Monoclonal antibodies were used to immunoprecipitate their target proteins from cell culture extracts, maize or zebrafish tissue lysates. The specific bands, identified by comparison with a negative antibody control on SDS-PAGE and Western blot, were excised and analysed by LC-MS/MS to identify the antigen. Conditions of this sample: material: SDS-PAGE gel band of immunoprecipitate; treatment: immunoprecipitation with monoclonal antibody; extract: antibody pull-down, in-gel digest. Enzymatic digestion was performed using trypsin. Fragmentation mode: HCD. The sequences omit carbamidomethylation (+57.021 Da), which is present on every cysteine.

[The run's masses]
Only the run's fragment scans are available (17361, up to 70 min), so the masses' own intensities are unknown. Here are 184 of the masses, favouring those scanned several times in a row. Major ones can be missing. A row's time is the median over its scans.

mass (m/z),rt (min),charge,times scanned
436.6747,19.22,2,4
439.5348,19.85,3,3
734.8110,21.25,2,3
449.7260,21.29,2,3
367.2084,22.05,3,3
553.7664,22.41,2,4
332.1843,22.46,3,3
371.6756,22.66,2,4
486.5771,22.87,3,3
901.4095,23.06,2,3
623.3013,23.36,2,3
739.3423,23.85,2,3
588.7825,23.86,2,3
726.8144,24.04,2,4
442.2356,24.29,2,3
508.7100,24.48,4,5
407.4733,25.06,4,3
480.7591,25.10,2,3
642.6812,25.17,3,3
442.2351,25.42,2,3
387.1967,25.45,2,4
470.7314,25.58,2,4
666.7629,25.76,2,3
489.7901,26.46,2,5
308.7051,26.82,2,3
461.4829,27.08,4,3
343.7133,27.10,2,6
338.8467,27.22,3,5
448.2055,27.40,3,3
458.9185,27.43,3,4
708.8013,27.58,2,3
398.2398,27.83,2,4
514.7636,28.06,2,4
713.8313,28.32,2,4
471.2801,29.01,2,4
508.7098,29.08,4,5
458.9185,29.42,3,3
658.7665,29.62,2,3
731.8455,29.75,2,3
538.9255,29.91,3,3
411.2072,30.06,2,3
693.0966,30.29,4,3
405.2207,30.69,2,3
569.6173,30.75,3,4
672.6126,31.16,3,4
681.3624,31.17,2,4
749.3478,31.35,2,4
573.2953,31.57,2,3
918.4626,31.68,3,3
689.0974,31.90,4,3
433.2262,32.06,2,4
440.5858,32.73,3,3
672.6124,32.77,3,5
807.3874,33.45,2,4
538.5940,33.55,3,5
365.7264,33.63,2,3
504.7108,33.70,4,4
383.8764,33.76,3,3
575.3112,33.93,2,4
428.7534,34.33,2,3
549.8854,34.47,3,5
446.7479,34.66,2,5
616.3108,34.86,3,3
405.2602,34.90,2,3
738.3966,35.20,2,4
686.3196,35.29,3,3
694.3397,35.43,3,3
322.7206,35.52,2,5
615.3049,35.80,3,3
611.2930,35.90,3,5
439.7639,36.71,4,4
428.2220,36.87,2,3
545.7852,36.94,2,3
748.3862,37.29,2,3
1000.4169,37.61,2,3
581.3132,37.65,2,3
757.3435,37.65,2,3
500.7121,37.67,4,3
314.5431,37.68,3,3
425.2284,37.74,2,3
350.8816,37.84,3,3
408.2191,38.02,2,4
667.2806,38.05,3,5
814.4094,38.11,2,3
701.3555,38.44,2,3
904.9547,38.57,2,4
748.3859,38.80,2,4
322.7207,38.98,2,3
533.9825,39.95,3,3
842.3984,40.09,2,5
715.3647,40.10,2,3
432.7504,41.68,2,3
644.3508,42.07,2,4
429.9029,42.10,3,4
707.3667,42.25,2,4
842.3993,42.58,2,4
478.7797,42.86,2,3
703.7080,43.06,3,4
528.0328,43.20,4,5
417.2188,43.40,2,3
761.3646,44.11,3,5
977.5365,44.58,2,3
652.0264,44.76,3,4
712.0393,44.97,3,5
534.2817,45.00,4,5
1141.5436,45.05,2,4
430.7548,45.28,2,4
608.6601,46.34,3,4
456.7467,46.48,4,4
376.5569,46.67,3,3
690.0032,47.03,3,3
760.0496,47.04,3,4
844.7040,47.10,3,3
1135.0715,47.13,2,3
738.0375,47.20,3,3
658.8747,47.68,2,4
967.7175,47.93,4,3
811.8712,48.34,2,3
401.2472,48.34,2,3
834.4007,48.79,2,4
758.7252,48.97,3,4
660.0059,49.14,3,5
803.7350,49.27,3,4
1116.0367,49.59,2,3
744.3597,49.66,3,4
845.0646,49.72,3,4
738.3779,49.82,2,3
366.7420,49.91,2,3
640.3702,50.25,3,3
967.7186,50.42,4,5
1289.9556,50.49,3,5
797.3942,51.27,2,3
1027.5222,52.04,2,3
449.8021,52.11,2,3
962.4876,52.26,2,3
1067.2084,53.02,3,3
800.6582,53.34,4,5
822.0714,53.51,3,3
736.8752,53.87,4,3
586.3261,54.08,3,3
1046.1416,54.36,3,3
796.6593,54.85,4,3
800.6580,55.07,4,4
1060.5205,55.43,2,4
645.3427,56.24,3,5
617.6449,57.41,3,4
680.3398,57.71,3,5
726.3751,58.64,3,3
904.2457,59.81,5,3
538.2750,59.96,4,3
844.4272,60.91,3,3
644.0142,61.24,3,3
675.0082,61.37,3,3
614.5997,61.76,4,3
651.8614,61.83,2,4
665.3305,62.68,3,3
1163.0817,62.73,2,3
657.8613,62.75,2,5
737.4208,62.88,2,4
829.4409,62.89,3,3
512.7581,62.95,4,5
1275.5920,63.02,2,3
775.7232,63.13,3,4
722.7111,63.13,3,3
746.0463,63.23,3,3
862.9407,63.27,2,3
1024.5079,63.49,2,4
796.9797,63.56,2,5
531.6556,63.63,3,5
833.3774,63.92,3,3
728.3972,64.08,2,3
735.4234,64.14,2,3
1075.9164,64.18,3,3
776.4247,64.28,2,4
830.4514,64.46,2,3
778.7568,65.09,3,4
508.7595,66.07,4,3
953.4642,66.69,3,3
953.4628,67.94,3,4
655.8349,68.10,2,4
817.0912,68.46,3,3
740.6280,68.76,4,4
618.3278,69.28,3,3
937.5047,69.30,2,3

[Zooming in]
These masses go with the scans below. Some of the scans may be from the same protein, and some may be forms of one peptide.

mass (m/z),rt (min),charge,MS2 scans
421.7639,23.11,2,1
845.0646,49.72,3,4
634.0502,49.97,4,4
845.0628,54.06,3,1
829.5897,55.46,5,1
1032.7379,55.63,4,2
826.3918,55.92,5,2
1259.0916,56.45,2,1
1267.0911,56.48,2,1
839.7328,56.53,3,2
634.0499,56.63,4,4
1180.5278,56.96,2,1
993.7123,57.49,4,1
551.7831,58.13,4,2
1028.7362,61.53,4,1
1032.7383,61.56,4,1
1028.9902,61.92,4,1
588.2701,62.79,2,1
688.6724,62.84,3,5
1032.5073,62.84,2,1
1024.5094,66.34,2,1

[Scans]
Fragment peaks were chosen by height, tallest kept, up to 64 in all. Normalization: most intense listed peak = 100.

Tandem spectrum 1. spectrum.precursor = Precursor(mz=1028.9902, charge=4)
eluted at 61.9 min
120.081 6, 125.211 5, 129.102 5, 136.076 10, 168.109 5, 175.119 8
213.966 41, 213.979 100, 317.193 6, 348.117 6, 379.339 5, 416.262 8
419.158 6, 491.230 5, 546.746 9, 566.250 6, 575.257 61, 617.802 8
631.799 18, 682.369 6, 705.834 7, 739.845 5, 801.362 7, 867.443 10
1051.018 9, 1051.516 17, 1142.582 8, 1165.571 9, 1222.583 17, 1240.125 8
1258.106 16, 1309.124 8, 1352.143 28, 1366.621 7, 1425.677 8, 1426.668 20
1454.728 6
Peptide: RQDHTYYQGLFSTADLDSMLRNEEVQFGQHLDAAR picked at isotope +1
How sure: fairly high
Fragment annotation: 175.119 = y1, 317.193 = y3, 682.369 = y6, 867.443 = y8, 1051.018 = y18 2+, 1222.583 = y21 2+, 1258.106 = y22 2+, 1352.143 = y24 2+, 1425.677 = y25 2+, 801.362 = b6, 546.746 = b8 2+, 575.257 = b9 2+, 631.799 = b10 2+, 566.250 = b9-H2O 2+, 739.845 = b12-H2O 2+, 120.081 = immonium F, 136.076 = immonium Y, 1051.516 = y18 2+ iso1

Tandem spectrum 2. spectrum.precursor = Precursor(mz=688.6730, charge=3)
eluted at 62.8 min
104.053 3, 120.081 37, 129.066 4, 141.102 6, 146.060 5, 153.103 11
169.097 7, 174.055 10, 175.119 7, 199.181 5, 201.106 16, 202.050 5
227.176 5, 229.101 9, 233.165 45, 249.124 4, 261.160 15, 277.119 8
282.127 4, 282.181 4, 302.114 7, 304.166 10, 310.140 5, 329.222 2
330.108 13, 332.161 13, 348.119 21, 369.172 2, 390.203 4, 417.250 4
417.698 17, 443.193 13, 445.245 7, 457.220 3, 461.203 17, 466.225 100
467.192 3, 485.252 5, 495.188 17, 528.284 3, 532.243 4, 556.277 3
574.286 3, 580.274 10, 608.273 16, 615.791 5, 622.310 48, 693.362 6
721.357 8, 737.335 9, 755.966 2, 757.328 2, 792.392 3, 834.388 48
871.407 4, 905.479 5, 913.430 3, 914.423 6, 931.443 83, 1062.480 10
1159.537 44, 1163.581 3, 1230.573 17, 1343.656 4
Peptide: LFEW[Dioxidation]LIAPMPPDHFYR
How sure: fairly high
Fragment annotation: 175.119 = y1, 485.252 = y3, 622.310 = y4, 737.335 = y5, 369.172 = y5 2+, 834.388 = y6, 417.698 = y6 2+, 931.443 = y7, 466.225 = y7 2+, 1062.480 = y8, 1159.537 = y9, 580.274 = y9 2+, 1230.573 = y10, 615.791 = y10 2+, 1343.656 = y11, 261.160 = b2, 390.203 = b3, 608.273 = b4, 721.357 = b5, 905.479 = b7, 913.430 = y7-H2O, 914.423 = y7-NH3, 457.220 = y7-H2O 2+, 233.165 = a2, 693.362 = a5, 141.102 = int AP-CO, 169.097 = int AP, 199.181 = int LI-CO, 201.106 = int PM-CO, 227.176 = int LI, 229.101 = int PM, 249.124 = int FE-CO, 277.119 = int FE, 282.181 = int IAP, 304.166 = int W[Dioxidation]L-CO, 310.140 = int PPD, 330.108 = int EW[Dioxidation]-H2O, 332.161 = int W[Dioxidation]L, 348.119 = int EW[Dioxidation], 443.193 = int EW[Dioxidation]L-H2O, 445.245 = int W[Dioxidation]LI, 461.203 = int EW[Dioxidation]L, 495.188 = int FEW[Dioxidation], 574.286 = int EW[Dioxidation]LI, 757.328 = int PPDHFY, 104.053 = immonium M, 120.081 = immonium F

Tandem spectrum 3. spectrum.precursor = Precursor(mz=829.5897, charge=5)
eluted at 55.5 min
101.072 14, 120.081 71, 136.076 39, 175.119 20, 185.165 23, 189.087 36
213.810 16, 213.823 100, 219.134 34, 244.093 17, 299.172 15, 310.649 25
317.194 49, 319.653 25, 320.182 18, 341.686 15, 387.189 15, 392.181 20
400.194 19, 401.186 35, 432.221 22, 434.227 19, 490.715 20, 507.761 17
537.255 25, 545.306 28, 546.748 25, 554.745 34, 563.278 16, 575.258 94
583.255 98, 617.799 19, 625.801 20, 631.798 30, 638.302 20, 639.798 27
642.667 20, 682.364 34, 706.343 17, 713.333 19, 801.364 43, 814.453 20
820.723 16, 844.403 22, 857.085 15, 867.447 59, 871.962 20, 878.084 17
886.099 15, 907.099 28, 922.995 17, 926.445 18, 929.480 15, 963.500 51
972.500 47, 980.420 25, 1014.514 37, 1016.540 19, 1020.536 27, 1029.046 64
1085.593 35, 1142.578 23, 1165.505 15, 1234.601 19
Peptide: RQDHTYYQGLFSTADLDSM[Dioxidation]LRNEEVQFGQHLDAAR
How sure: very low
Fragment annotation: 175.119 = y1, 317.194 = y3, 432.221 = y4, 545.306 = y5, 682.364 = y6, 341.686 = y6 2+, 867.447 = y8, 434.227 = y8 2+, 1014.514 = y9, 507.761 = y9 2+, 1142.578 = y10, 400.194 = b3, 537.255 = b4, 638.302 = b5, 319.653 = b5 2+, 801.364 = b6, 401.186 = b6 2+, 546.748 = b8 2+, 575.258 = b9 2+, 631.798 = b10 2+, 563.278 = y10-NH3 2+, 310.649 = b5-H2O 2+, 392.181 = b6-H2O 2+, 189.087 = int ST, 244.093 = int QD, 299.172 = int QGL, 101.072 = immonium Q, 120.081 = immonium F, 136.076 = immonium Y

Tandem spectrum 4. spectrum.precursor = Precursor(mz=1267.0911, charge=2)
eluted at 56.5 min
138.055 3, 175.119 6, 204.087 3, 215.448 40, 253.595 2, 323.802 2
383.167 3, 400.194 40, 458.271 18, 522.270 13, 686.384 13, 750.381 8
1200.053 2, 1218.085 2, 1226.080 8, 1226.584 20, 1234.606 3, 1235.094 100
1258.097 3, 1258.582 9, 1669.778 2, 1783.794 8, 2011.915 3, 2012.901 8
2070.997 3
Peptide: RQDHTYYQGLFSTADLDSM[Oxidation]LR
How sure: low
Fragment annotation: 175.119 = y1, 522.270 = y4, 750.381 = y6, 400.194 = b3, 1783.794 = b15, 2011.915 = b17, 458.271 = y4-CH4SO, 686.384 = y6-CH4SO, 383.167 = b3-NH3, 1235.094 = parent-CH4SO 2+, 1258.097 = parent-H2O 2+, 1258.582 = parent-NH3 2+

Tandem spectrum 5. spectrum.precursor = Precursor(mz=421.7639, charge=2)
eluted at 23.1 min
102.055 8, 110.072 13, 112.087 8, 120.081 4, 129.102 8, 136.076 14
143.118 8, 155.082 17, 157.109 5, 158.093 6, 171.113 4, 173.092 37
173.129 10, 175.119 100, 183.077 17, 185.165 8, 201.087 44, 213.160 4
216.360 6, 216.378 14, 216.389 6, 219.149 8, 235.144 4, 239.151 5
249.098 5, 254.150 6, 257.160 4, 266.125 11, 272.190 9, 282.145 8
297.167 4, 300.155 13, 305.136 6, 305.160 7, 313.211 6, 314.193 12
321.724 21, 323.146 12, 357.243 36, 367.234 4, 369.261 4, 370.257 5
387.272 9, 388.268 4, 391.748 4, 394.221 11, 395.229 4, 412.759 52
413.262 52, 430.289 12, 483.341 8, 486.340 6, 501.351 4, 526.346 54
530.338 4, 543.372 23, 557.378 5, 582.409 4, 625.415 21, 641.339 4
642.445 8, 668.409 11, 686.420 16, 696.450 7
Peptide: EAVLVRR
How sure: high
Fragment annotation: 175.119 = y1, 430.289 = y3, 543.372 = y4, 272.190 = y4 2+, 642.445 = y5, 321.724 = y5 2+, 357.243 = y6 2+, 201.087 = b2, 300.155 = b3, 668.409 = b6, 157.109 = y1-H2O, 158.093 = y1-NH3, 314.193 = y2-NH3, 413.262 = y3-NH3, 526.346 = y4-NH3, 625.415 = y5-NH3, 313.211 = y5-NH3 2+, 696.450 = y6-NH3, 183.077 = b2-H2O, 282.145 = b3-H2O, 395.229 = b4-H2O, 102.055 = a1, 173.092 = a2, 412.759 = parent-H2O 2+, 143.118 = int AV-CO, 171.113 = int AV, 185.165 = int VL-CO, 213.160 = int VL, 369.261 = int LVR, 112.087 = immonium R-NH3

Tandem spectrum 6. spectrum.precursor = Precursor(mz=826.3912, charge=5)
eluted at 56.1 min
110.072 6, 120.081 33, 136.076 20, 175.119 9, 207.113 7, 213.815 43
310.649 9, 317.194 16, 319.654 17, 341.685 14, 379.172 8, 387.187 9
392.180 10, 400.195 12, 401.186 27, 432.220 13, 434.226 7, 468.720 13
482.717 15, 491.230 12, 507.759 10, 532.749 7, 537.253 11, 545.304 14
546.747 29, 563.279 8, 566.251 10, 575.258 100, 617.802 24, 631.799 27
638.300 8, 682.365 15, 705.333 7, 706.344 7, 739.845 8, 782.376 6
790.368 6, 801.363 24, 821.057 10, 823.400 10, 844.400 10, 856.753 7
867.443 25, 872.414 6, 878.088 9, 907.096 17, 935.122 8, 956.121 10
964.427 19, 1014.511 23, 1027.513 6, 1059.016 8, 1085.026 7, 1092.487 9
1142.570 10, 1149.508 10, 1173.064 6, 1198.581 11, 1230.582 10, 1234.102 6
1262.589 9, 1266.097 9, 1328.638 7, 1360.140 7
Peptide: RQDHTYYQGLFSTADLDSM[Oxidation]LRNEEVQFGQHLDAAR
How sure: high
Fragment annotation: 175.119 = y1, 317.194 = y3, 432.220 = y4, 545.304 = y5, 682.365 = y6, 341.685 = y6 2+, 867.443 = y8, 434.226 = y8 2+, 1014.511 = y9, 507.759 = y9 2+, 1142.570 = y10, 1059.016 = y18 2+, 706.344 = y18 3+, 1173.064 = y20 2+, 782.376 = y20 3+, 1230.582 = y21 2+, 1266.097 = y22 2+, 844.400 = y22 3+, 878.088 = y23 3+, 1360.140 = y24 2+, 907.096 = y24 3+, 956.121 = y25 3+, 400.195 = b3, 537.253 = b4, 638.300 = b5, 319.654 = b5 2+, 801.363 = b6, 401.186 = b6 2+, 964.427 = b7, 482.717 = b7 2+, 1092.487 = b8, 546.747 = b8 2+, 1149.508 = b9, 575.258 = b9 2+, 1262.589 = b10, 631.799 = b10 2+, 705.333 = b11 2+, 563.279 = y10-NH3 2+, 1198.581 = y21-CH4SO 2+, 1234.102 = y22-CH4SO 2+, 310.649 = b5-H2O 2+, 392.180 = b6-H2O 2+, 566.251 = b9-H2O 2+, 739.845 = b12-H2O 2+, 790.368 = b13-H2O 2+, 110.072 = immonium H, 120.081 = immonium F, 136.076 = immonium Y

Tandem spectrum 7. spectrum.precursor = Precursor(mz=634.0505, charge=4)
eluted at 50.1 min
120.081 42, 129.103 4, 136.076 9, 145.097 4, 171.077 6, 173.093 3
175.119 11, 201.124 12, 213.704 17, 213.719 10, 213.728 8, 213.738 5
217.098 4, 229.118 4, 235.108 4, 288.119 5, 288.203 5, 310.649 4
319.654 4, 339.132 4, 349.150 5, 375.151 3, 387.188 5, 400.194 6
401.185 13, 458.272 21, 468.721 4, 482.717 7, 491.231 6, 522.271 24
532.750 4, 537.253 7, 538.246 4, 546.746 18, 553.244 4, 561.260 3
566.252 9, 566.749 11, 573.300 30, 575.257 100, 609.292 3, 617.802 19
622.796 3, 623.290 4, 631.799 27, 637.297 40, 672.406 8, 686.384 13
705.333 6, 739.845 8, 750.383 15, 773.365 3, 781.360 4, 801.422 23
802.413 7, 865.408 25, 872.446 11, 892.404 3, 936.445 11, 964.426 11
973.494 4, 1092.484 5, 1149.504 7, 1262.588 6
Against scan 6, this peptide measures about 1594.75 Da lighter. The peaks in common include that scan's b8, b8 2+, b9, b9 2+, b10, b10 2+, b11 2+ and y1.
Peptide: RQDHTYYQGLFSTADLDSM[Oxidation]LR
How sure: high
Fragment annotation: 175.119 = y1, 288.203 = y2, 522.271 = y4, 637.297 = y5, 750.383 = y6, 865.408 = y7, 936.445 = y8, 400.194 = b3, 537.253 = b4, 319.654 = b5 2+, 401.185 = b6 2+, 964.426 = b7, 482.717 = b7 2+, 1092.484 = b8, 546.746 = b8 2+, 1149.504 = b9, 575.257 = b9 2+, 1262.588 = b10, 631.799 = b10 2+, 705.333 = b11 2+, 892.404 = b15 2+, 458.272 = y4-CH4SO, 573.300 = y5-CH4SO, 686.384 = y6-CH4SO, 872.446 = y8-CH4SO, 973.494 = y9-CH4SO, 310.649 = b5-H2O 2+, 566.252 = b9-H2O 2+, 566.749 = b9-NH3 2+, 622.796 = b10-H2O 2+, 623.290 = b10-NH3 2+, 739.845 = b12-H2O 2+, 145.097 = int TA-CO, 173.093 = int TA, 201.124 = int DL-CO, 217.098 = int FS-H2O, 229.118 = int DL, 235.108 = int FS, 288.119 = int TAD, 349.150 = int YQG, 375.151 = int STAD, 120.081 = immonium F, 136.076 = immonium Y

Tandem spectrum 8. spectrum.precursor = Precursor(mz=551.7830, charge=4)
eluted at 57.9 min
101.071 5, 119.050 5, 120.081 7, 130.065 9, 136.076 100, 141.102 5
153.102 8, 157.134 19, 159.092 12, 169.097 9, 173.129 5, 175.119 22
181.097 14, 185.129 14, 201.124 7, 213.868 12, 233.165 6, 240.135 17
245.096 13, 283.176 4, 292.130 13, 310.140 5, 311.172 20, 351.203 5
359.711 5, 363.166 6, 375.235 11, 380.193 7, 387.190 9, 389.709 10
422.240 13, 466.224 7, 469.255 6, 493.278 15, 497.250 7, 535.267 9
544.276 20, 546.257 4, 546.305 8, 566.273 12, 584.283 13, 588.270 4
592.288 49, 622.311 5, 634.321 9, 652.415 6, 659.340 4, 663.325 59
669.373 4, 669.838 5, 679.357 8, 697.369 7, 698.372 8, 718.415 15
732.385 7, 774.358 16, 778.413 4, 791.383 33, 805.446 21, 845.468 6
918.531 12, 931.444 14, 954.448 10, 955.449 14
Peptide: LFEWLIAPM[Oxidation]PPDHFYRR
How sure: low
Fragment annotation: 175.119 = y1, 778.413 = y5, 389.709 = y5 2+, 544.276 = y8 2+, 535.267 = y8-H2O 2+, 233.165 = a2, 310.140 = int PPD, 120.081 = immonium F, 136.076 = immonium Y, 159.092 = immonium W

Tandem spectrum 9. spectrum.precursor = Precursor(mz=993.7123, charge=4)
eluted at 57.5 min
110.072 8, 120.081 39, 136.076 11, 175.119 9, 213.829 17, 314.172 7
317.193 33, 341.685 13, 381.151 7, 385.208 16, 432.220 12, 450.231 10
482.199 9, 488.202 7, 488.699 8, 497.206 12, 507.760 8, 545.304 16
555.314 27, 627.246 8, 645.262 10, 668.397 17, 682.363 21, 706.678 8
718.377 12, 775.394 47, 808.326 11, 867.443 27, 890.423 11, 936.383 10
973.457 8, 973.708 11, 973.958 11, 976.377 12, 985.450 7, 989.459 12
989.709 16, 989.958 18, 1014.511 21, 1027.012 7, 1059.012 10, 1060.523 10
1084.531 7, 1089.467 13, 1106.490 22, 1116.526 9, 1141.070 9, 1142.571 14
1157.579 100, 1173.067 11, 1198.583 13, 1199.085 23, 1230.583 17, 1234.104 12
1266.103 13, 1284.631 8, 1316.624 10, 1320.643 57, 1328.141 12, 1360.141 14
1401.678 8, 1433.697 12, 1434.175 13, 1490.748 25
Compared with scan 6, the neutral mass is about 156.10 Da lighter. Shared peaks include that scan's y9, y9 2+, y10, y18 2+, y20 2+, y21 2+, y22 2+ and y24 2+. Moved by the same mass: scan 6's b4 to 381.151 (b3 here), b5 to 482.199 (b4 here), b6 to 645.262 (b5 here), b7 to 808.326 (b6 here), b8 to 936.383 (b7 here).
Peptide: QDHTYYQGLFSTADLDSM[Oxidation]LRNEEVQFGQHLDAAR
How sure: high
Fragment annotation: 175.119 = y1, 317.193 = y3, 432.220 = y4, 545.304 = y5, 682.363 = y6, 341.685 = y6 2+, 867.443 = y8, 1014.511 = y9, 507.760 = y9 2+, 1142.571 = y10, 1059.012 = y18 2+, 1116.526 = y19 2+, 1173.067 = y20 2+, 1230.583 = y21 2+, 1266.103 = y22 2+, 1316.624 = y23 2+, 1360.141 = y24 2+, 381.151 = b3, 482.199 = b4, 645.262 = b5, 808.326 = b6, 936.383 = b7, 497.206 = b8 2+, 1106.490 = b9, 1027.012 = y18-CH4SO 2+, 1084.531 = y19-CH4SO 2+, 1141.070 = y20-CH4SO 2+, 1198.583 = y21-CH4SO 2+, 1234.104 = y22-CH4SO 2+, 1284.631 = y23-CH4SO 2+, 1328.141 = y24-CH4SO 2+, 627.246 = b5-H2O, 976.377 = b8-NH3, 488.202 = b8-H2O 2+, 488.699 = b8-NH3 2+, 1089.467 = b9-NH3, 989.459 = parent-NH3 4+, 110.072 = immonium H, 120.081 = immonium F, 136.076 = immonium Y, 989.709 = parent-NH3 4+ iso1, 989.958 = parent-NH3 4+ iso2, 1199.085 = y21-CH4SO 2+ iso1
Likely also present: AIAELGIYPAVDPLDSTSR, 2+, precursor 994.52. Ions: 385.208 = b4, 450.231 = y4, 555.314 = b6, 668.397 = b7, 775.394 = y7, 890.423 = y8, 1060.523 = y10, 1157.579 = y11, 1320.643 = y12, 1490.748 = y14

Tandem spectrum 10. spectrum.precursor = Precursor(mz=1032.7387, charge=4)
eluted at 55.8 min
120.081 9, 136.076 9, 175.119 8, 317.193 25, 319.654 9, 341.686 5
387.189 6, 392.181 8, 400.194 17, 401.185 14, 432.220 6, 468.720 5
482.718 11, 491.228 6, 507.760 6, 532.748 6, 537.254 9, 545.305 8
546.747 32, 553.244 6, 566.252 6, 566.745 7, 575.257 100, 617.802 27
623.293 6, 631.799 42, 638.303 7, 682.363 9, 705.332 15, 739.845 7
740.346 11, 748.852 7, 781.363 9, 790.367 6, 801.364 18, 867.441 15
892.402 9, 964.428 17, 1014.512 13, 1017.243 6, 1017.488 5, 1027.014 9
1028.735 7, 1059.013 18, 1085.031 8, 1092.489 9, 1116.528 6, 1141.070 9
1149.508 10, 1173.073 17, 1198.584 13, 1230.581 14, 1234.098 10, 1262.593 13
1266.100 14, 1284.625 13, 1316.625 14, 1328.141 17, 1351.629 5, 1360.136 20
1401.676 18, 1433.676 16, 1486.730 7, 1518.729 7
Same neutral mass as scan 6, in a different charge state and at about the same time. The peaks in common include scan 6's y8, y9, y9 2+, y18 2+, y20 2+, y21 2+, y22 2+ and y24 2+.
Peptide: RQDHTYYQGLFSTADLDSM[Oxidation]LRNEEVQFGQHLDAAR
How sure: high
Fragment annotation: 175.119 = y1, 317.193 = y3, 432.220 = y4, 545.305 = y5, 682.363 = y6, 341.686 = y6 2+, 867.441 = y8, 1014.512 = y9, 507.760 = y9 2+, 1059.013 = y18 2+, 1116.528 = y19 2+, 1173.073 = y20 2+, 1230.581 = y21 2+, 1266.100 = y22 2+, 1316.625 = y23 2+, 1360.136 = y24 2+, 1433.676 = y25 2+, 1518.729 = y27 2+, 400.194 = b3, 537.254 = b4, 638.303 = b5, 319.654 = b5 2+, 801.364 = b6, 401.185 = b6 2+, 964.428 = b7, 482.718 = b7 2+, 1092.489 = b8, 546.747 = b8 2+, 1149.508 = b9, 575.257 = b9 2+, 1262.593 = b10, 631.799 = b10 2+, 705.332 = b11 2+, 748.852 = b12 2+, 892.402 = b15 2+, 1027.014 = y18-CH4SO 2+, 1141.070 = y20-CH4SO 2+, 1198.584 = y21-CH4SO 2+, 1234.098 = y22-CH4SO 2+, 1284.625 = y23-CH4SO 2+, 1328.141 = y24-CH4SO 2+, 1351.629 = y24-NH3 2+, 1401.676 = y25-CH4SO 2+, 1486.730 = y27-CH4SO 2+, 392.181 = b6-H2O 2+, 566.252 = b9-H2O 2+, 566.745 = b9-NH3 2+, 623.293 = b10-NH3 2+, 739.845 = b12-H2O 2+, 790.367 = b13-H2O 2+, 120.081 = immonium F, 136.076 = immonium Y, 740.346 = b12-H2O 2+ iso1

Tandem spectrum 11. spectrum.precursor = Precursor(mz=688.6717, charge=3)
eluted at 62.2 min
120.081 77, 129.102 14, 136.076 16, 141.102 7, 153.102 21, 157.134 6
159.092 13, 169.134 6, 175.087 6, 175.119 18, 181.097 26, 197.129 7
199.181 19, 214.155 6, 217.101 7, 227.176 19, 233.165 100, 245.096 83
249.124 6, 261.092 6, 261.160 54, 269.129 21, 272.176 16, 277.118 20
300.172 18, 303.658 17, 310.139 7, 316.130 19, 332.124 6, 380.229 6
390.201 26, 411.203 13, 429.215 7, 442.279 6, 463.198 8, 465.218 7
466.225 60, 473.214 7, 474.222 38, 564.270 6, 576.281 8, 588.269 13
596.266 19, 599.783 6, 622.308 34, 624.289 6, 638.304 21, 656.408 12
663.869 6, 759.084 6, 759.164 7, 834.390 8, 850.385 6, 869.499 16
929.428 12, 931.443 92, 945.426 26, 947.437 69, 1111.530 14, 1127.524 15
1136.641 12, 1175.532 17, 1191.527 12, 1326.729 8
The same precursor as scan 2. A modification may sit on another residue here, which would move the fragments between the two sites. Recurring here: scan 2's b2, b3, y1, y4, y6, y7 and y7 2+.
Peptide: LFEWLIAPM[Dioxidation]PPDHFYR
How sure: fairly high
Fragment annotation: 175.119 = y1, 622.308 = y4, 834.390 = y6, 931.443 = y7, 466.225 = y7 2+, 1191.527 = y9, 596.266 = y9 2+, 261.160 = b2, 390.201 = b3, 576.281 = b4, 233.165 = a2, 199.181 = int LI-CO, 227.176 = int LI, 249.124 = int FE-CO, 261.092 = int PM[Dioxidation], 272.176 = int WL-CO, 277.118 = int FE, 300.172 = int WL, 310.139 = int PPD, 316.130 = int EW, 411.203 = int EWL-H2O, 429.215 = int EWL, 463.198 = int FEW, 120.081 = immonium F, 136.076 = immonium Y, 159.092 = immonium W

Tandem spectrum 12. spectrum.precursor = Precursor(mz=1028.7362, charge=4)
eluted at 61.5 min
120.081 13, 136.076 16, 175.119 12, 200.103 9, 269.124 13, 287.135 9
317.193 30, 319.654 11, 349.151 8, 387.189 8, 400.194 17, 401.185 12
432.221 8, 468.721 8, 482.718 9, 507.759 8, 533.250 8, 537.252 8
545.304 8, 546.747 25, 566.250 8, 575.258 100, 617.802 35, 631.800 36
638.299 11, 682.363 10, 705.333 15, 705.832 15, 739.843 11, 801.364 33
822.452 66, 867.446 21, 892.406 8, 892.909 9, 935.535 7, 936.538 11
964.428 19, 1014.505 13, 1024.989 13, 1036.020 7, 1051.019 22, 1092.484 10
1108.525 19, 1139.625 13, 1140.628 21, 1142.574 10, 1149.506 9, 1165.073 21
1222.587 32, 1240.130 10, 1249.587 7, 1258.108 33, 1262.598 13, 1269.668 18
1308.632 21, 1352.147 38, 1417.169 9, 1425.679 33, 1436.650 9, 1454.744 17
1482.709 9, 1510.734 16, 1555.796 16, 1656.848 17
Compared with scan 6, the neutral mass is about 16.00 Da lighter. Recurring here: scan 6's y3, y4, y5, y6, y8, y9, y9 2+ and y10. Moved by the same mass, divided by the ion's charge: scan 6's y18 2+ to 1051.019, y20 2+ to 1165.073, y21 2+ to 1222.587, y22 2+ to 1258.108, y24 2+ to 1352.147.
Peptide: RQDHTYYQGLFSTADLDSMLRNEEVQFGQHLDAAR
How sure: high
Fragment annotation: 175.119 = y1, 317.193 = y3, 432.221 = y4, 545.304 = y5, 682.363 = y6, 867.446 = y8, 1014.505 = y9, 507.759 = y9 2+, 1142.574 = y10, 1051.019 = y18 2+, 1108.525 = y19 2+, 1165.073 = y20 2+, 1222.587 = y21 2+, 1258.108 = y22 2+, 1308.632 = y23 2+, 1352.147 = y24 2+, 1425.679 = y25 2+, 1510.734 = y27 2+, 400.194 = b3, 537.252 = b4, 638.299 = b5, 319.654 = b5 2+, 801.364 = b6, 401.185 = b6 2+, 964.428 = b7, 482.718 = b7 2+, 1092.484 = b8, 546.747 = b8 2+, 1149.506 = b9, 575.258 = b9 2+, 1262.598 = b10, 631.800 = b10 2+, 705.333 = b11 2+, 533.250 = b13 3+, 892.406 = b15 2+, 1482.709 = y13-NH3, 1249.587 = y22-NH3 2+, 1417.169 = y25-NH3 2+, 566.250 = b9-H2O 2+, 739.843 = b12-H2O 2+, 349.151 = int YQG, 120.081 = immonium F, 136.076 = immonium Y, 705.832 = b11 2+ iso1, 892.909 = b15 2+ iso1

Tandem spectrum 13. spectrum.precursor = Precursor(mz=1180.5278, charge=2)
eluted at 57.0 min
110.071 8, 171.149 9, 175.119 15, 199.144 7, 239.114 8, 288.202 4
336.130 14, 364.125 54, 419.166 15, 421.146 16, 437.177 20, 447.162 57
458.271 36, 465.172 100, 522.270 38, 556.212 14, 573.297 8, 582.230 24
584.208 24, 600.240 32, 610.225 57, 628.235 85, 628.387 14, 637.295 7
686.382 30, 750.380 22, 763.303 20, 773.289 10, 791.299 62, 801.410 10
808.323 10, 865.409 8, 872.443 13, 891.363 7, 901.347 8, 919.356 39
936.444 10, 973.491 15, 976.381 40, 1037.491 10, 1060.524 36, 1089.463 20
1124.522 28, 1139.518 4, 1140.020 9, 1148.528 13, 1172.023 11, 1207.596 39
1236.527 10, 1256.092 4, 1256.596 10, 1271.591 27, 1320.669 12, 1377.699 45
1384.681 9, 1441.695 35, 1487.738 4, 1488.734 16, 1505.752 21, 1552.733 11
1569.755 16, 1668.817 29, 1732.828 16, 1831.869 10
Relative to scan 7, the neutral mass is about 173.13 Da lighter. Shared peaks include that scan's y1, y2, y4, y5, y6, y7 and y8. Shifted by that mass: that scan's b4 to 364.125 (b3 here), b7 to 791.299 (b6 here), b8 to 919.356 (b7 here), b9 to 976.381 (b8 here), b10 to 1089.463 (b9 here).
Peptide: [Gln->pyro-Glu]-QDHTYYQGLFSTADLDSM[Oxidation]LR
How sure: high
Fragment annotation: 175.119 = y1, 288.202 = y2, 522.270 = y4, 637.295 = y5, 750.380 = y6, 865.409 = y7, 936.444 = y8, 1037.491 = y9, 1124.522 = y10, 1271.591 = y11, 1384.681 = y12, 1441.695 = y13, 1569.755 = y14, 1732.828 = y15, 364.125 = b3, 465.172 = b4, 628.235 = b5, 791.299 = b6, 919.356 = b7, 976.381 = b8, 1089.463 = b9, 1236.527 = b10, 458.271 = y4-CH4SO, 573.297 = y5-CH4SO, 686.382 = y6-CH4SO, 801.410 = y7-CH4SO, 872.443 = y8-CH4SO, 973.491 = y9-CH4SO, 1060.524 = y10-CH4SO, 1207.596 = y11-CH4SO, 1320.669 = y12-CH4SO, 1377.699 = y13-CH4SO, 1505.752 = y14-CH4SO, 1552.733 = y14-NH3, 1668.817 = y15-CH4SO, 447.162 = b4-H2O, 610.225 = b5-H2O, 773.289 = b6-H2O, 901.347 = b7-H2O, 336.130 = a3, 437.177 = a4, 600.240 = a5, 763.303 = a6, 891.363 = a7, 1148.528 = parent-CH4SO 2+, 1172.023 = parent-NH3 2+, 239.114 = int HT, 110.071 = immonium H

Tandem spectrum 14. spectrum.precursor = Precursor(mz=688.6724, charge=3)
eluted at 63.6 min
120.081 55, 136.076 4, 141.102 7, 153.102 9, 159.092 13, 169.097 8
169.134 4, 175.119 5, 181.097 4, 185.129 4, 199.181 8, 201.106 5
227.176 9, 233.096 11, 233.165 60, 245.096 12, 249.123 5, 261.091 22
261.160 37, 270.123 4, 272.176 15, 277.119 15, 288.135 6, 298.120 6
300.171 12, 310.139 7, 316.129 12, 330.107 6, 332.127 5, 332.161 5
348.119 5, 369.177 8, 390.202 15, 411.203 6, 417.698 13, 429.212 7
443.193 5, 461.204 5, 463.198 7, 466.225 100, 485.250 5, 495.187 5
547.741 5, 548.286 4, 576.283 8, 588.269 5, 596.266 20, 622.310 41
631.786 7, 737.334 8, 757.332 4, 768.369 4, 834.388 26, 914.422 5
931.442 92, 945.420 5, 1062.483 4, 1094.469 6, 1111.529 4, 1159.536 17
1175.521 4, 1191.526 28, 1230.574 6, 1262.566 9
The same precursor as scan 2. A modification may sit on another residue here, which would move the fragments between the two sites. Shared peaks include that scan's y1, y3, y4, y5, y6, y6 2+, y7 and y7 2+.
Peptide: LFEWLIAPM[Dioxidation]PPDHFYR
How sure: fairly high
Fragment annotation: 175.119 = y1, 485.250 = y3, 622.310 = y4, 737.334 = y5, 834.388 = y6, 417.698 = y6 2+, 931.442 = y7, 466.225 = y7 2+, 1094.469 = y8, 547.741 = y8 2+, 1191.526 = y9, 596.266 = y9 2+, 1262.566 = y10, 631.786 = y10 2+, 261.160 = b2, 390.202 = b3, 576.283 = b4, 914.422 = y7-NH3, 233.165 = a2, 548.286 = a4, 141.102 = int AP-CO, 169.097 = int AP, 185.129 = int IA, 199.181 = int LI-CO, 227.176 = int LI, 233.096 = int PM[Dioxidation]-CO, 249.123 = int FE-CO, 261.091 = int PM[Dioxidation], 272.176 = int WL-CO, 277.119 = int FE, 288.135 = int EW-CO, 298.120 = int EW-H2O, 300.171 = int WL, 310.139 = int PPD, 316.129 = int EW, 332.127 = int APM[Dioxidation], 411.203 = int EWL-H2O, 429.212 = int EWL, 463.198 = int FEW, 757.332 = int PPDHFY, 120.081 = immonium F, 136.076 = immonium Y, 159.092 = immonium W

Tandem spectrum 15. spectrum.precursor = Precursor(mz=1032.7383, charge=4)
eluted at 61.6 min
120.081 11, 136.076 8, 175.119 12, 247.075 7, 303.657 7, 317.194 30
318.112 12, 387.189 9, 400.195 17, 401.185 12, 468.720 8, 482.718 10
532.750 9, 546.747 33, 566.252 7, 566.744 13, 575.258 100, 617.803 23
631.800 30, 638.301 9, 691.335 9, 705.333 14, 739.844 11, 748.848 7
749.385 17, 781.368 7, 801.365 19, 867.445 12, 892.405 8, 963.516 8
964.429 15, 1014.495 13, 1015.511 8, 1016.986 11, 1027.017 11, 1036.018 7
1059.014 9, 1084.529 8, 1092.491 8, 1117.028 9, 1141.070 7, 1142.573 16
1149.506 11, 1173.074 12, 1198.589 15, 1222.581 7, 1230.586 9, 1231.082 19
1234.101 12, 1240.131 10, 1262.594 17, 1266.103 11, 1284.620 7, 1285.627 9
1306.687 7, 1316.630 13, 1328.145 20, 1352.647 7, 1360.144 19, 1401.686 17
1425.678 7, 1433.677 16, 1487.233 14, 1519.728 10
The same precursor as scan 10, but 6 min later. Shared peaks include scan 10's y8, y18 2+, y20 2+, y21 2+, y22 2+, y23 2+, y24 2+ and y25 2+.
Peptide: RQDHTYYQGLFSTADLDSM[Oxidation]LRNEEVQFGQHLDAAR
How sure: high
Fragment annotation: 175.119 = y1, 317.194 = y3, 867.445 = y8, 1142.573 = y10, 1059.014 = y18 2+, 1173.074 = y20 2+, 1230.586 = y21 2+, 1266.103 = y22 2+, 1316.630 = y23 2+, 1360.144 = y24 2+, 1433.677 = y25 2+, 400.195 = b3, 638.301 = b5, 801.365 = b6, 401.185 = b6 2+, 964.429 = b7, 482.718 = b7 2+, 1092.491 = b8, 546.747 = b8 2+, 1149.506 = b9, 575.258 = b9 2+, 1262.594 = b10, 631.800 = b10 2+, 705.333 = b11 2+, 748.848 = b12 2+, 892.405 = b15 2+, 1027.017 = y18-CH4SO 2+, 1141.070 = y20-CH4SO 2+, 1198.589 = y21-CH4SO 2+, 1234.101 = y22-CH4SO 2+, 1284.620 = y23-CH4SO 2+, 1328.145 = y24-CH4SO 2+, 1401.686 = y25-CH4SO 2+, 566.252 = b9-H2O 2+, 566.744 = b9-NH3 2+, 739.844 = b12-H2O 2+, 120.081 = immonium F, 136.076 = immonium Y, 1231.082 = y21 2+ iso1

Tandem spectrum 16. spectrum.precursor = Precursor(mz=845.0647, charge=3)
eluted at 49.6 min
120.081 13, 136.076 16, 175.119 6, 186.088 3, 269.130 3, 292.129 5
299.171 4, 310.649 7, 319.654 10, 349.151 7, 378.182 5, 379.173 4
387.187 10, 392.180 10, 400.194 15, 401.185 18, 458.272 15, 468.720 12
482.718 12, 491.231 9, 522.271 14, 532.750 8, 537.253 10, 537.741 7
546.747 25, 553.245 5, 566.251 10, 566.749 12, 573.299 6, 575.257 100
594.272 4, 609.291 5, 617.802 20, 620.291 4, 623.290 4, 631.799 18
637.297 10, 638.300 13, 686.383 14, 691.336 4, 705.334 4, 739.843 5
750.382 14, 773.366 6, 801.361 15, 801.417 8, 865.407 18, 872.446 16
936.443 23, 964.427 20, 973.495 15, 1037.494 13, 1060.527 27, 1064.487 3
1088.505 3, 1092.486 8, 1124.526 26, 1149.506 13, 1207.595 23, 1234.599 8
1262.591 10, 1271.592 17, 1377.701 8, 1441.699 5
The same neutral mass as scan 7, in a different charge state. Shared peaks include that scan's b10 2+, b11 2+, y1, y4, y5, y6, y7 and y8.
Peptide: RQDHTYYQGLFSTADLDSM[Oxidation]LR
How sure: high
Fragment annotation: 175.119 = y1, 522.271 = y4, 637.297 = y5, 750.382 = y6, 865.407 = y7, 936.443 = y8, 1037.494 = y9, 1124.526 = y10, 1271.592 = y11, 1441.699 = y13, 400.194 = b3, 537.253 = b4, 269.130 = b4 2+, 638.300 = b5, 319.654 = b5 2+, 801.361 = b6, 401.185 = b6 2+, 964.427 = b7, 482.718 = b7 2+, 1092.486 = b8, 546.747 = b8 2+, 1149.506 = b9, 575.257 = b9 2+, 1262.591 = b10, 631.799 = b10 2+, 705.334 = b11 2+, 458.272 = y4-CH4SO, 573.299 = y5-CH4SO, 686.383 = y6-CH4SO, 872.446 = y8-CH4SO, 973.495 = y9-CH4SO, 1060.527 = y10-CH4SO, 1207.595 = y11-CH4SO, 1377.701 = y13-CH4SO, 620.291 = b5-H2O, 310.649 = b5-H2O 2+, 392.180 = b6-H2O 2+, 537.741 = b8-H2O 2+, 566.251 = b9-H2O 2+, 566.749 = b9-NH3 2+, 623.290 = b10-NH3 2+, 739.843 = b12-H2O 2+, 773.366 = a6, 1064.487 = a8, 1234.599 = a10, 186.088 = int QG, 292.129 = int YQ, 299.171 = int QGL, 349.151 = int YQG, 120.081 = immonium F, 136.076 = immonium Y

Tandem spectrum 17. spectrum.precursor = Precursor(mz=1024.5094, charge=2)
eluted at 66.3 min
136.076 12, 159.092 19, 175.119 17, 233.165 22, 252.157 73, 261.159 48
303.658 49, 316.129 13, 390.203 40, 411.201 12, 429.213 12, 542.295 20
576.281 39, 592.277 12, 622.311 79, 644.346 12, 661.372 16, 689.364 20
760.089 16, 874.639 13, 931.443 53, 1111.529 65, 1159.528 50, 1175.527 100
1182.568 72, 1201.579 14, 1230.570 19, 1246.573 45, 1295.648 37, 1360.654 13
Relative to scan 11, the neutral mass is about 15.99 Da lighter. Recurring here: scan 11's b2, b3, b4, y1, y4 and y7. Shifted by that mass: scan 11's y9 to 1175.527.
Peptide: LFEWLIAPM[Oxidation]PPDHFYR
How sure: high
Fragment annotation: 175.119 = y1, 622.311 = y4, 931.443 = y7, 1175.527 = y9, 1246.573 = y10, 261.159 = b2, 390.203 = b3, 576.281 = b4, 689.364 = b5, 1111.529 = y9-CH4SO, 1182.568 = y10-CH4SO, 1295.648 = y11-CH4SO, 233.165 = a2, 661.372 = a5, 316.129 = int EW, 411.201 = int EWL-H2O, 429.213 = int EWL, 542.295 = int EWLI, 136.076 = immonium Y, 159.092 = immonium W

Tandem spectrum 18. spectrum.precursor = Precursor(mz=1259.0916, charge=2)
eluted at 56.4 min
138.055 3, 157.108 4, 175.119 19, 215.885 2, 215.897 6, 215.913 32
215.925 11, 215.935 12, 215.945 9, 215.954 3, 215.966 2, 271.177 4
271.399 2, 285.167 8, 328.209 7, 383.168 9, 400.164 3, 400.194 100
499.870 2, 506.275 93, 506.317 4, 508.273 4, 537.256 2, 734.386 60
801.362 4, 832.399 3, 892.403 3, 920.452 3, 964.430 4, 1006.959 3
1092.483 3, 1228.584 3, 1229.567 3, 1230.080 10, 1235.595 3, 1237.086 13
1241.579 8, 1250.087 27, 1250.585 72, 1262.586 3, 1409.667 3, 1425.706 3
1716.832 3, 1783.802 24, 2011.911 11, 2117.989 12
Against scan 16, the neutral mass is about 16.00 Da lighter. Shared peaks include scan 16's b3, b4, b6, b7, b8, b10 and y1. Moved by the same mass: scan 16's y4 to 506.275, y6 to 734.386, y8 to 920.452, y13 to 1425.706.
Peptide: RQDHTYYQGLFSTADLDSMLR
How sure: high
Fragment annotation: 175.119 = y1, 506.275 = y4, 734.386 = y6, 920.452 = y8, 1425.706 = y13, 1716.832 = y15, 2117.989 = y18, 285.167 = b2, 400.194 = b3, 537.256 = b4, 801.362 = b6, 964.430 = b7, 1092.483 = b8, 1262.586 = b10, 1409.667 = b11, 1783.802 = b15, 892.403 = b15 2+, 2011.911 = b17, 157.108 = y1-H2O, 271.177 = y2-NH3, 383.168 = b3-NH3, 1250.087 = parent-H2O 2+, 1250.585 = parent-NH3 2+

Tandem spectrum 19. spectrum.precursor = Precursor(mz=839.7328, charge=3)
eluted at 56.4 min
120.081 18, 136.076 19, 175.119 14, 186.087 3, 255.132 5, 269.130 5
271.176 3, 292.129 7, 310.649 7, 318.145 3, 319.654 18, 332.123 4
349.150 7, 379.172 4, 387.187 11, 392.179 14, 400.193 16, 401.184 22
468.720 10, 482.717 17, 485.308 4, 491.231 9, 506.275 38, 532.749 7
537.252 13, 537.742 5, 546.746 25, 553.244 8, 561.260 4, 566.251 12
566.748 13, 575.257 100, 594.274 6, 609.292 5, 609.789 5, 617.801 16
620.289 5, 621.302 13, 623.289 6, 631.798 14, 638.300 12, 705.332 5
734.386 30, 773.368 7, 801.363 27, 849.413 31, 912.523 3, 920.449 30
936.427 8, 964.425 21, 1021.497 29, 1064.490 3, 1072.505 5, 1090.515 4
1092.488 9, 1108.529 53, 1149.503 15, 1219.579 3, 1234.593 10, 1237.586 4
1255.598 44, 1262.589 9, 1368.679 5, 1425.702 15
The same neutral mass as scan 18, at another charge and at about the same time. Shared peaks include that scan's b7, b8, b10, y1, y4, y6, y8 and y13.
Peptide: RQDHTYYQGLFSTADLDSMLR
How sure: high
Fragment annotation: 175.119 = y1, 506.275 = y4, 621.302 = y5, 734.386 = y6, 849.413 = y7, 920.449 = y8, 1021.497 = y9, 1108.529 = y10, 1255.598 = y11, 1368.679 = y12, 1425.702 = y13, 400.193 = b3, 537.252 = b4, 269.130 = b4 2+, 638.300 = b5, 319.654 = b5 2+, 801.363 = b6, 401.184 = b6 2+, 964.425 = b7, 482.717 = b7 2+, 1092.488 = b8, 546.746 = b8 2+, 1149.503 = b9, 575.257 = b9 2+, 1262.589 = b10, 631.798 = b10 2+, 705.332 = b11 2+, 271.176 = y2-NH3, 1090.515 = y10-H2O, 1237.586 = y11-H2O, 620.289 = b5-H2O, 310.649 = b5-H2O 2+, 392.179 = b6-H2O 2+, 537.742 = b8-H2O 2+, 566.251 = b9-H2O 2+, 566.748 = b9-NH3 2+, 623.289 = b10-NH3 2+, 773.368 = a6, 936.427 = a7, 1064.490 = a8, 1234.593 = a10, 186.087 = int QG, 292.129 = int YQ, 349.150 = int YQG, 120.081 = immonium F, 136.076 = immonium Y

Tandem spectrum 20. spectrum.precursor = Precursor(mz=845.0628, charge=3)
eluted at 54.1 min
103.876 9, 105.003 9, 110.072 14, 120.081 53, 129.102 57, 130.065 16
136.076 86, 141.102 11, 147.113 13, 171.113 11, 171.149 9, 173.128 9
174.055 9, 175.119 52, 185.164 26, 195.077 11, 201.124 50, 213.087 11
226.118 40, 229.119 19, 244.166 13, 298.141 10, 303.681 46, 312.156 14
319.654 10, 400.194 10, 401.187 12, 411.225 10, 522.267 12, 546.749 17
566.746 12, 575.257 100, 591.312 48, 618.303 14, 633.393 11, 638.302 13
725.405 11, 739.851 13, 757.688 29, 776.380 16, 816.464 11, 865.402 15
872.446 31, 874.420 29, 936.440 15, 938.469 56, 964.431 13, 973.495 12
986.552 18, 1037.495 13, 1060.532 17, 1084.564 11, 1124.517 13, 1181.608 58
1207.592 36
Same precursor as scan 16, but 5 min later. Shared peaks include scan 16's b8 2+, b9 2+, y1, y4, y7, y8, y9 and y10.
Peptide: RQDHTYYQGLFSTADLDSM[Oxidation]LR
How sure: high
Fragment annotation: 175.119 = y1, 522.267 = y4, 865.402 = y7, 936.440 = y8, 1037.495 = y9, 1124.517 = y10, 400.194 = b3, 638.302 = b5, 319.654 = b5 2+, 401.187 = b6 2+, 964.431 = b7, 546.749 = b8 2+, 575.257 = b9 2+, 872.446 = y8-CH4SO, 973.495 = y9-CH4SO, 1060.532 = y10-CH4SO, 1207.592 = y11-CH4SO, 776.380 = y14-H2O 2+, 566.746 = b9-NH3 2+, 739.851 = b12-H2O 2+, 110.072 = immonium H, 120.081 = immonium F, 136.076 = immonium Y

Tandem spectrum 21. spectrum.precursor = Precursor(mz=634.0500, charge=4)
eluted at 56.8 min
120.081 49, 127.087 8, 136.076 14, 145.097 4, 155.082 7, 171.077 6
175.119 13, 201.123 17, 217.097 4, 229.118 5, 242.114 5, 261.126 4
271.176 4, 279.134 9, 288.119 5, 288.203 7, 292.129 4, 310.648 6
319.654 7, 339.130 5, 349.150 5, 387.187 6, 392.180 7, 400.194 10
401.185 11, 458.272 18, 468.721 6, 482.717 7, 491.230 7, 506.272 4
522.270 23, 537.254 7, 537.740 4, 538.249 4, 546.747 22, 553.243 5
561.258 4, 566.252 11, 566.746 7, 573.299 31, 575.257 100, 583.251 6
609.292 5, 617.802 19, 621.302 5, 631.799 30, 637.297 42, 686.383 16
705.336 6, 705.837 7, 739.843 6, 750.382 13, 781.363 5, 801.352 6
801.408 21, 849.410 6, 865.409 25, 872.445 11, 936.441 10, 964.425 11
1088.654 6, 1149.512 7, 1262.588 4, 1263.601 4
Same neutral mass as scan 16, at another charge, but 7 min later. Recurring here: scan 16's b10 2+, b11 2+, y1, y4, y5, y6, y7 and y8.
Peptide: RQDHTYYQGLFSTADLDSM[Oxidation]LR
How sure: high
Fragment annotation: 175.119 = y1, 288.203 = y2, 522.270 = y4, 637.297 = y5, 750.382 = y6, 865.409 = y7, 936.441 = y8, 468.721 = y8 2+, 400.194 = b3, 537.254 = b4, 319.654 = b5 2+, 401.185 = b6 2+, 964.425 = b7, 482.717 = b7 2+, 546.747 = b8 2+, 1149.512 = b9, 575.257 = b9 2+, 1262.588 = b10, 631.799 = b10 2+, 705.336 = b11 2+, 271.176 = y2-NH3, 458.272 = y4-CH4SO, 573.299 = y5-CH4SO, 686.383 = y6-CH4SO, 801.408 = y7-CH4SO, 872.445 = y8-CH4SO, 310.648 = b5-H2O 2+, 392.180 = b6-H2O 2+, 537.740 = b8-H2O 2+, 566.252 = b9-H2O 2+, 566.746 = b9-NH3 2+, 739.843 = b12-H2O 2+, 201.123 = int DL-CO, 229.118 = int DL, 261.126 = int M[Oxidation]L, 288.119 = int TAD, 292.129 = int YQ, 349.150 = int YQG, 120.081 = immonium F, 136.076 = immonium Y, 705.837 = b11 2+ iso1, 1263.601 = b10 iso1

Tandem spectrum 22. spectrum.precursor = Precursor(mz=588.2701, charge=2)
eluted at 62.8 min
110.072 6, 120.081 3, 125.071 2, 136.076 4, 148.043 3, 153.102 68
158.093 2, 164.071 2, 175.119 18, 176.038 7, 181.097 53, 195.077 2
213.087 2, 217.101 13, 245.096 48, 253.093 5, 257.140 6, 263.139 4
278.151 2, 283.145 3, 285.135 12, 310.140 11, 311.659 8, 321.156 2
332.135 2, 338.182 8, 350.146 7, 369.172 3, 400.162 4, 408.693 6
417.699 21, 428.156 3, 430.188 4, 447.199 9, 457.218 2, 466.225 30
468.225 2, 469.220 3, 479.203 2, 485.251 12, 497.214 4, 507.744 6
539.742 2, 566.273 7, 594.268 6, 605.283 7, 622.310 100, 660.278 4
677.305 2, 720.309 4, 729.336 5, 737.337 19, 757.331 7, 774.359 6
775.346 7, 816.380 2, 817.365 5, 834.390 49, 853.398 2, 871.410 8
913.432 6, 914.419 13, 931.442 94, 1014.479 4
Against scan 17, the neutral mass is about 872.48 Da lighter. Shared peaks include that scan's y1, y4 and y7.
Peptide: PM[Oxidation]PPDHFYR
How sure: high
Fragment annotation: 175.119 = y1, 338.182 = y2, 485.251 = y3, 622.310 = y4, 311.659 = y4 2+, 737.337 = y5, 369.172 = y5 2+, 834.390 = y6, 417.699 = y6 2+, 931.442 = y7, 466.225 = y7 2+, 539.742 = y8 2+, 245.096 = b2, 158.093 = y1-NH3, 321.156 = y2-NH3, 468.225 = y3-NH3, 605.283 = y4-NH3, 720.309 = y5-NH3, 816.380 = y6-H2O, 817.365 = y6-NH3, 408.693 = y6-H2O 2+, 913.432 = y7-H2O, 914.419 = y7-NH3, 457.218 = y7-H2O 2+, 1014.479 = y8-CH4SO, 507.744 = y8-CH4SO 2+, 181.097 = b2-CH4SO, 278.151 = b3-CH4SO, 774.359 = b7-CH4SO, 217.101 = a2, 213.087 = int PD, 253.093 = int DH, 257.140 = int HF-CO, 285.135 = int HF, 310.140 = int PPD, 350.146 = int PDH, 400.162 = int DHF, 447.199 = int PPDH, 497.214 = int PDHF, 594.268 = int PPDHF, 660.278 = int PDHFY, 757.331 = int PPDHFY, 110.072 = immonium H, 120.081 = immonium F, 136.076 = immonium Y

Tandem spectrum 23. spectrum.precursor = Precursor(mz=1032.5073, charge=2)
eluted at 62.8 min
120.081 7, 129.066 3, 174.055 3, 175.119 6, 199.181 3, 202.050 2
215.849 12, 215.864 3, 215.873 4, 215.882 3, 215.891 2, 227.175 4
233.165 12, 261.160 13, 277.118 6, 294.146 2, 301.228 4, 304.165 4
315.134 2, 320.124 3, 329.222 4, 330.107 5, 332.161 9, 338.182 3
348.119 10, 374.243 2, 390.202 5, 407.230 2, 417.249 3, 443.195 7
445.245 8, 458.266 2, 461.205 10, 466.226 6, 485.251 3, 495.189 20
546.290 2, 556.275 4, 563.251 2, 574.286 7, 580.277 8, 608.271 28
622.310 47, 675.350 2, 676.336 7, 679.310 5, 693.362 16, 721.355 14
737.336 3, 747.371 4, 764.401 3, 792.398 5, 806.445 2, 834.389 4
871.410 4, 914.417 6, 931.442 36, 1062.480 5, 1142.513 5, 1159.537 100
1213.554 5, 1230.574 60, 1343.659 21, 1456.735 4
Same neutral mass as scan 2, in a different charge state and at about the same time. Recurring here: scan 2's y5, y6, y7, y8, y9, y9 2+, y10 and y11.
Peptide: LFEW[Dioxidation]LIAPMPPDHFYR
How sure: fairly high
Fragment annotation: 175.119 = y1, 338.182 = y2, 485.251 = y3, 622.310 = y4, 737.336 = y5, 834.389 = y6, 931.442 = y7, 1062.480 = y8, 1159.537 = y9, 580.277 = y9 2+, 1230.574 = y10, 1343.659 = y11, 1456.735 = y12, 261.160 = b2, 390.202 = b3, 608.271 = b4, 721.355 = b5, 914.417 = y7-NH3, 1142.513 = y9-NH3, 1213.554 = y10-NH3, 233.165 = a2, 693.362 = a5, 199.181 = int LI-CO, 227.175 = int LI, 277.118 = int FE, 304.165 = int W[Dioxidation]L-CO, 320.124 = int EW[Dioxidation]-CO, 330.107 = int EW[Dioxidation]-H2O, 332.161 = int W[Dioxidation]L, 348.119 = int EW[Dioxidation], 443.195 = int EW[Dioxidation]L-H2O, 445.245 = int W[Dioxidation]LI, 461.205 = int EW[Dioxidation]L, 495.189 = int FEW[Dioxidation], 574.286 = int EW[Dioxidation]LI, 120.081 = immonium F

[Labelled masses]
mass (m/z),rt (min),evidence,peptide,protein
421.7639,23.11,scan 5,EAVLVRR,RIOX1
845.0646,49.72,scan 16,RQDHTYYQGLFSTADLDSM[Oxidation]LR,RIOX1
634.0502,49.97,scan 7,RQDHTYYQGLFSTADLDSM[Oxidation]LR,RIOX1
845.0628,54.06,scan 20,RQDHTYYQGLFSTADLDSM[Oxidation]LR,RIOX1
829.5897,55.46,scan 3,RQDHTYYQGLFSTADLDSM[Dioxidation]LRNEEVQFGQHLDAAR (only a guess),"RIOX1, if the peptide is right"
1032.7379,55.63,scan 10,RQDHTYYQGLFSTADLDSM[Oxidation]LRNEEVQFGQHLDAAR,RIOX1
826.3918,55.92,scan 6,RQDHTYYQGLFSTADLDSM[Oxidation]LRNEEVQFGQHLDAAR,RIOX1
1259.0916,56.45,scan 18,RQDHTYYQGLFSTADLDSMLR,RIOX1
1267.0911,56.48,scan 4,RQDHTYYQGLFSTADLDSM[Oxidation]LR (uncertain),"RIOX1, if the peptide is right"
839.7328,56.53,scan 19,RQDHTYYQGLFSTADLDSMLR,RIOX1
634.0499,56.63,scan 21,RQDHTYYQGLFSTADLDSM[Oxidation]LR,RIOX1
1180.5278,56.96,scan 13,[Gln->pyro-Glu]-QDHTYYQGLFSTADLDSM[Oxidation]LR,RIOX1
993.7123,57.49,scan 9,QDHTYYQGLFSTADLDSM[Oxidation]LRNEEVQFGQHLDAAR,RIOX1
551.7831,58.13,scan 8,LFEWLIAPM[Oxidation]PPDHFYRR (uncertain),"RIOX1, if the peptide is right"
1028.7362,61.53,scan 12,RQDHTYYQGLFSTADLDSMLRNEEVQFGQHLDAAR,RIOX1
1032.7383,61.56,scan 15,RQDHTYYQGLFSTADLDSM[Oxidation]LRNEEVQFGQHLDAAR,RIOX1
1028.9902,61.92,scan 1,RQDHTYYQGLFSTADLDSMLRNEEVQFGQHLDAAR picked at isotope +1,RIOX1
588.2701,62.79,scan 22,PM[Oxidation]PPDHFYR,RIOX1
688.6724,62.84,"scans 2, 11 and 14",LFEW[Dioxidation]LIAPMPPDHFYR,RIOX1
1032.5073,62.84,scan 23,LFEW[Dioxidation]LIAPMPPDHFYR,RIOX1
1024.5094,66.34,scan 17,LFEWLIAPM[Oxidation]PPDHFYR,RIOX1

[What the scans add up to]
- Scans 1, 2, 5, 6, 7, 9, 10, 11, 12, 13, 14, 15, 16, 17, 18, 19, 20, 21, 22 and 23: 7 peptides of Ribosomal oxygenase 1 (RIOX1, Q9H6W3, Homo sapiens). These scans cover residues 205-220 and 226-266 of its 641 residues. Scans 3, 4 and 8 may belong here too.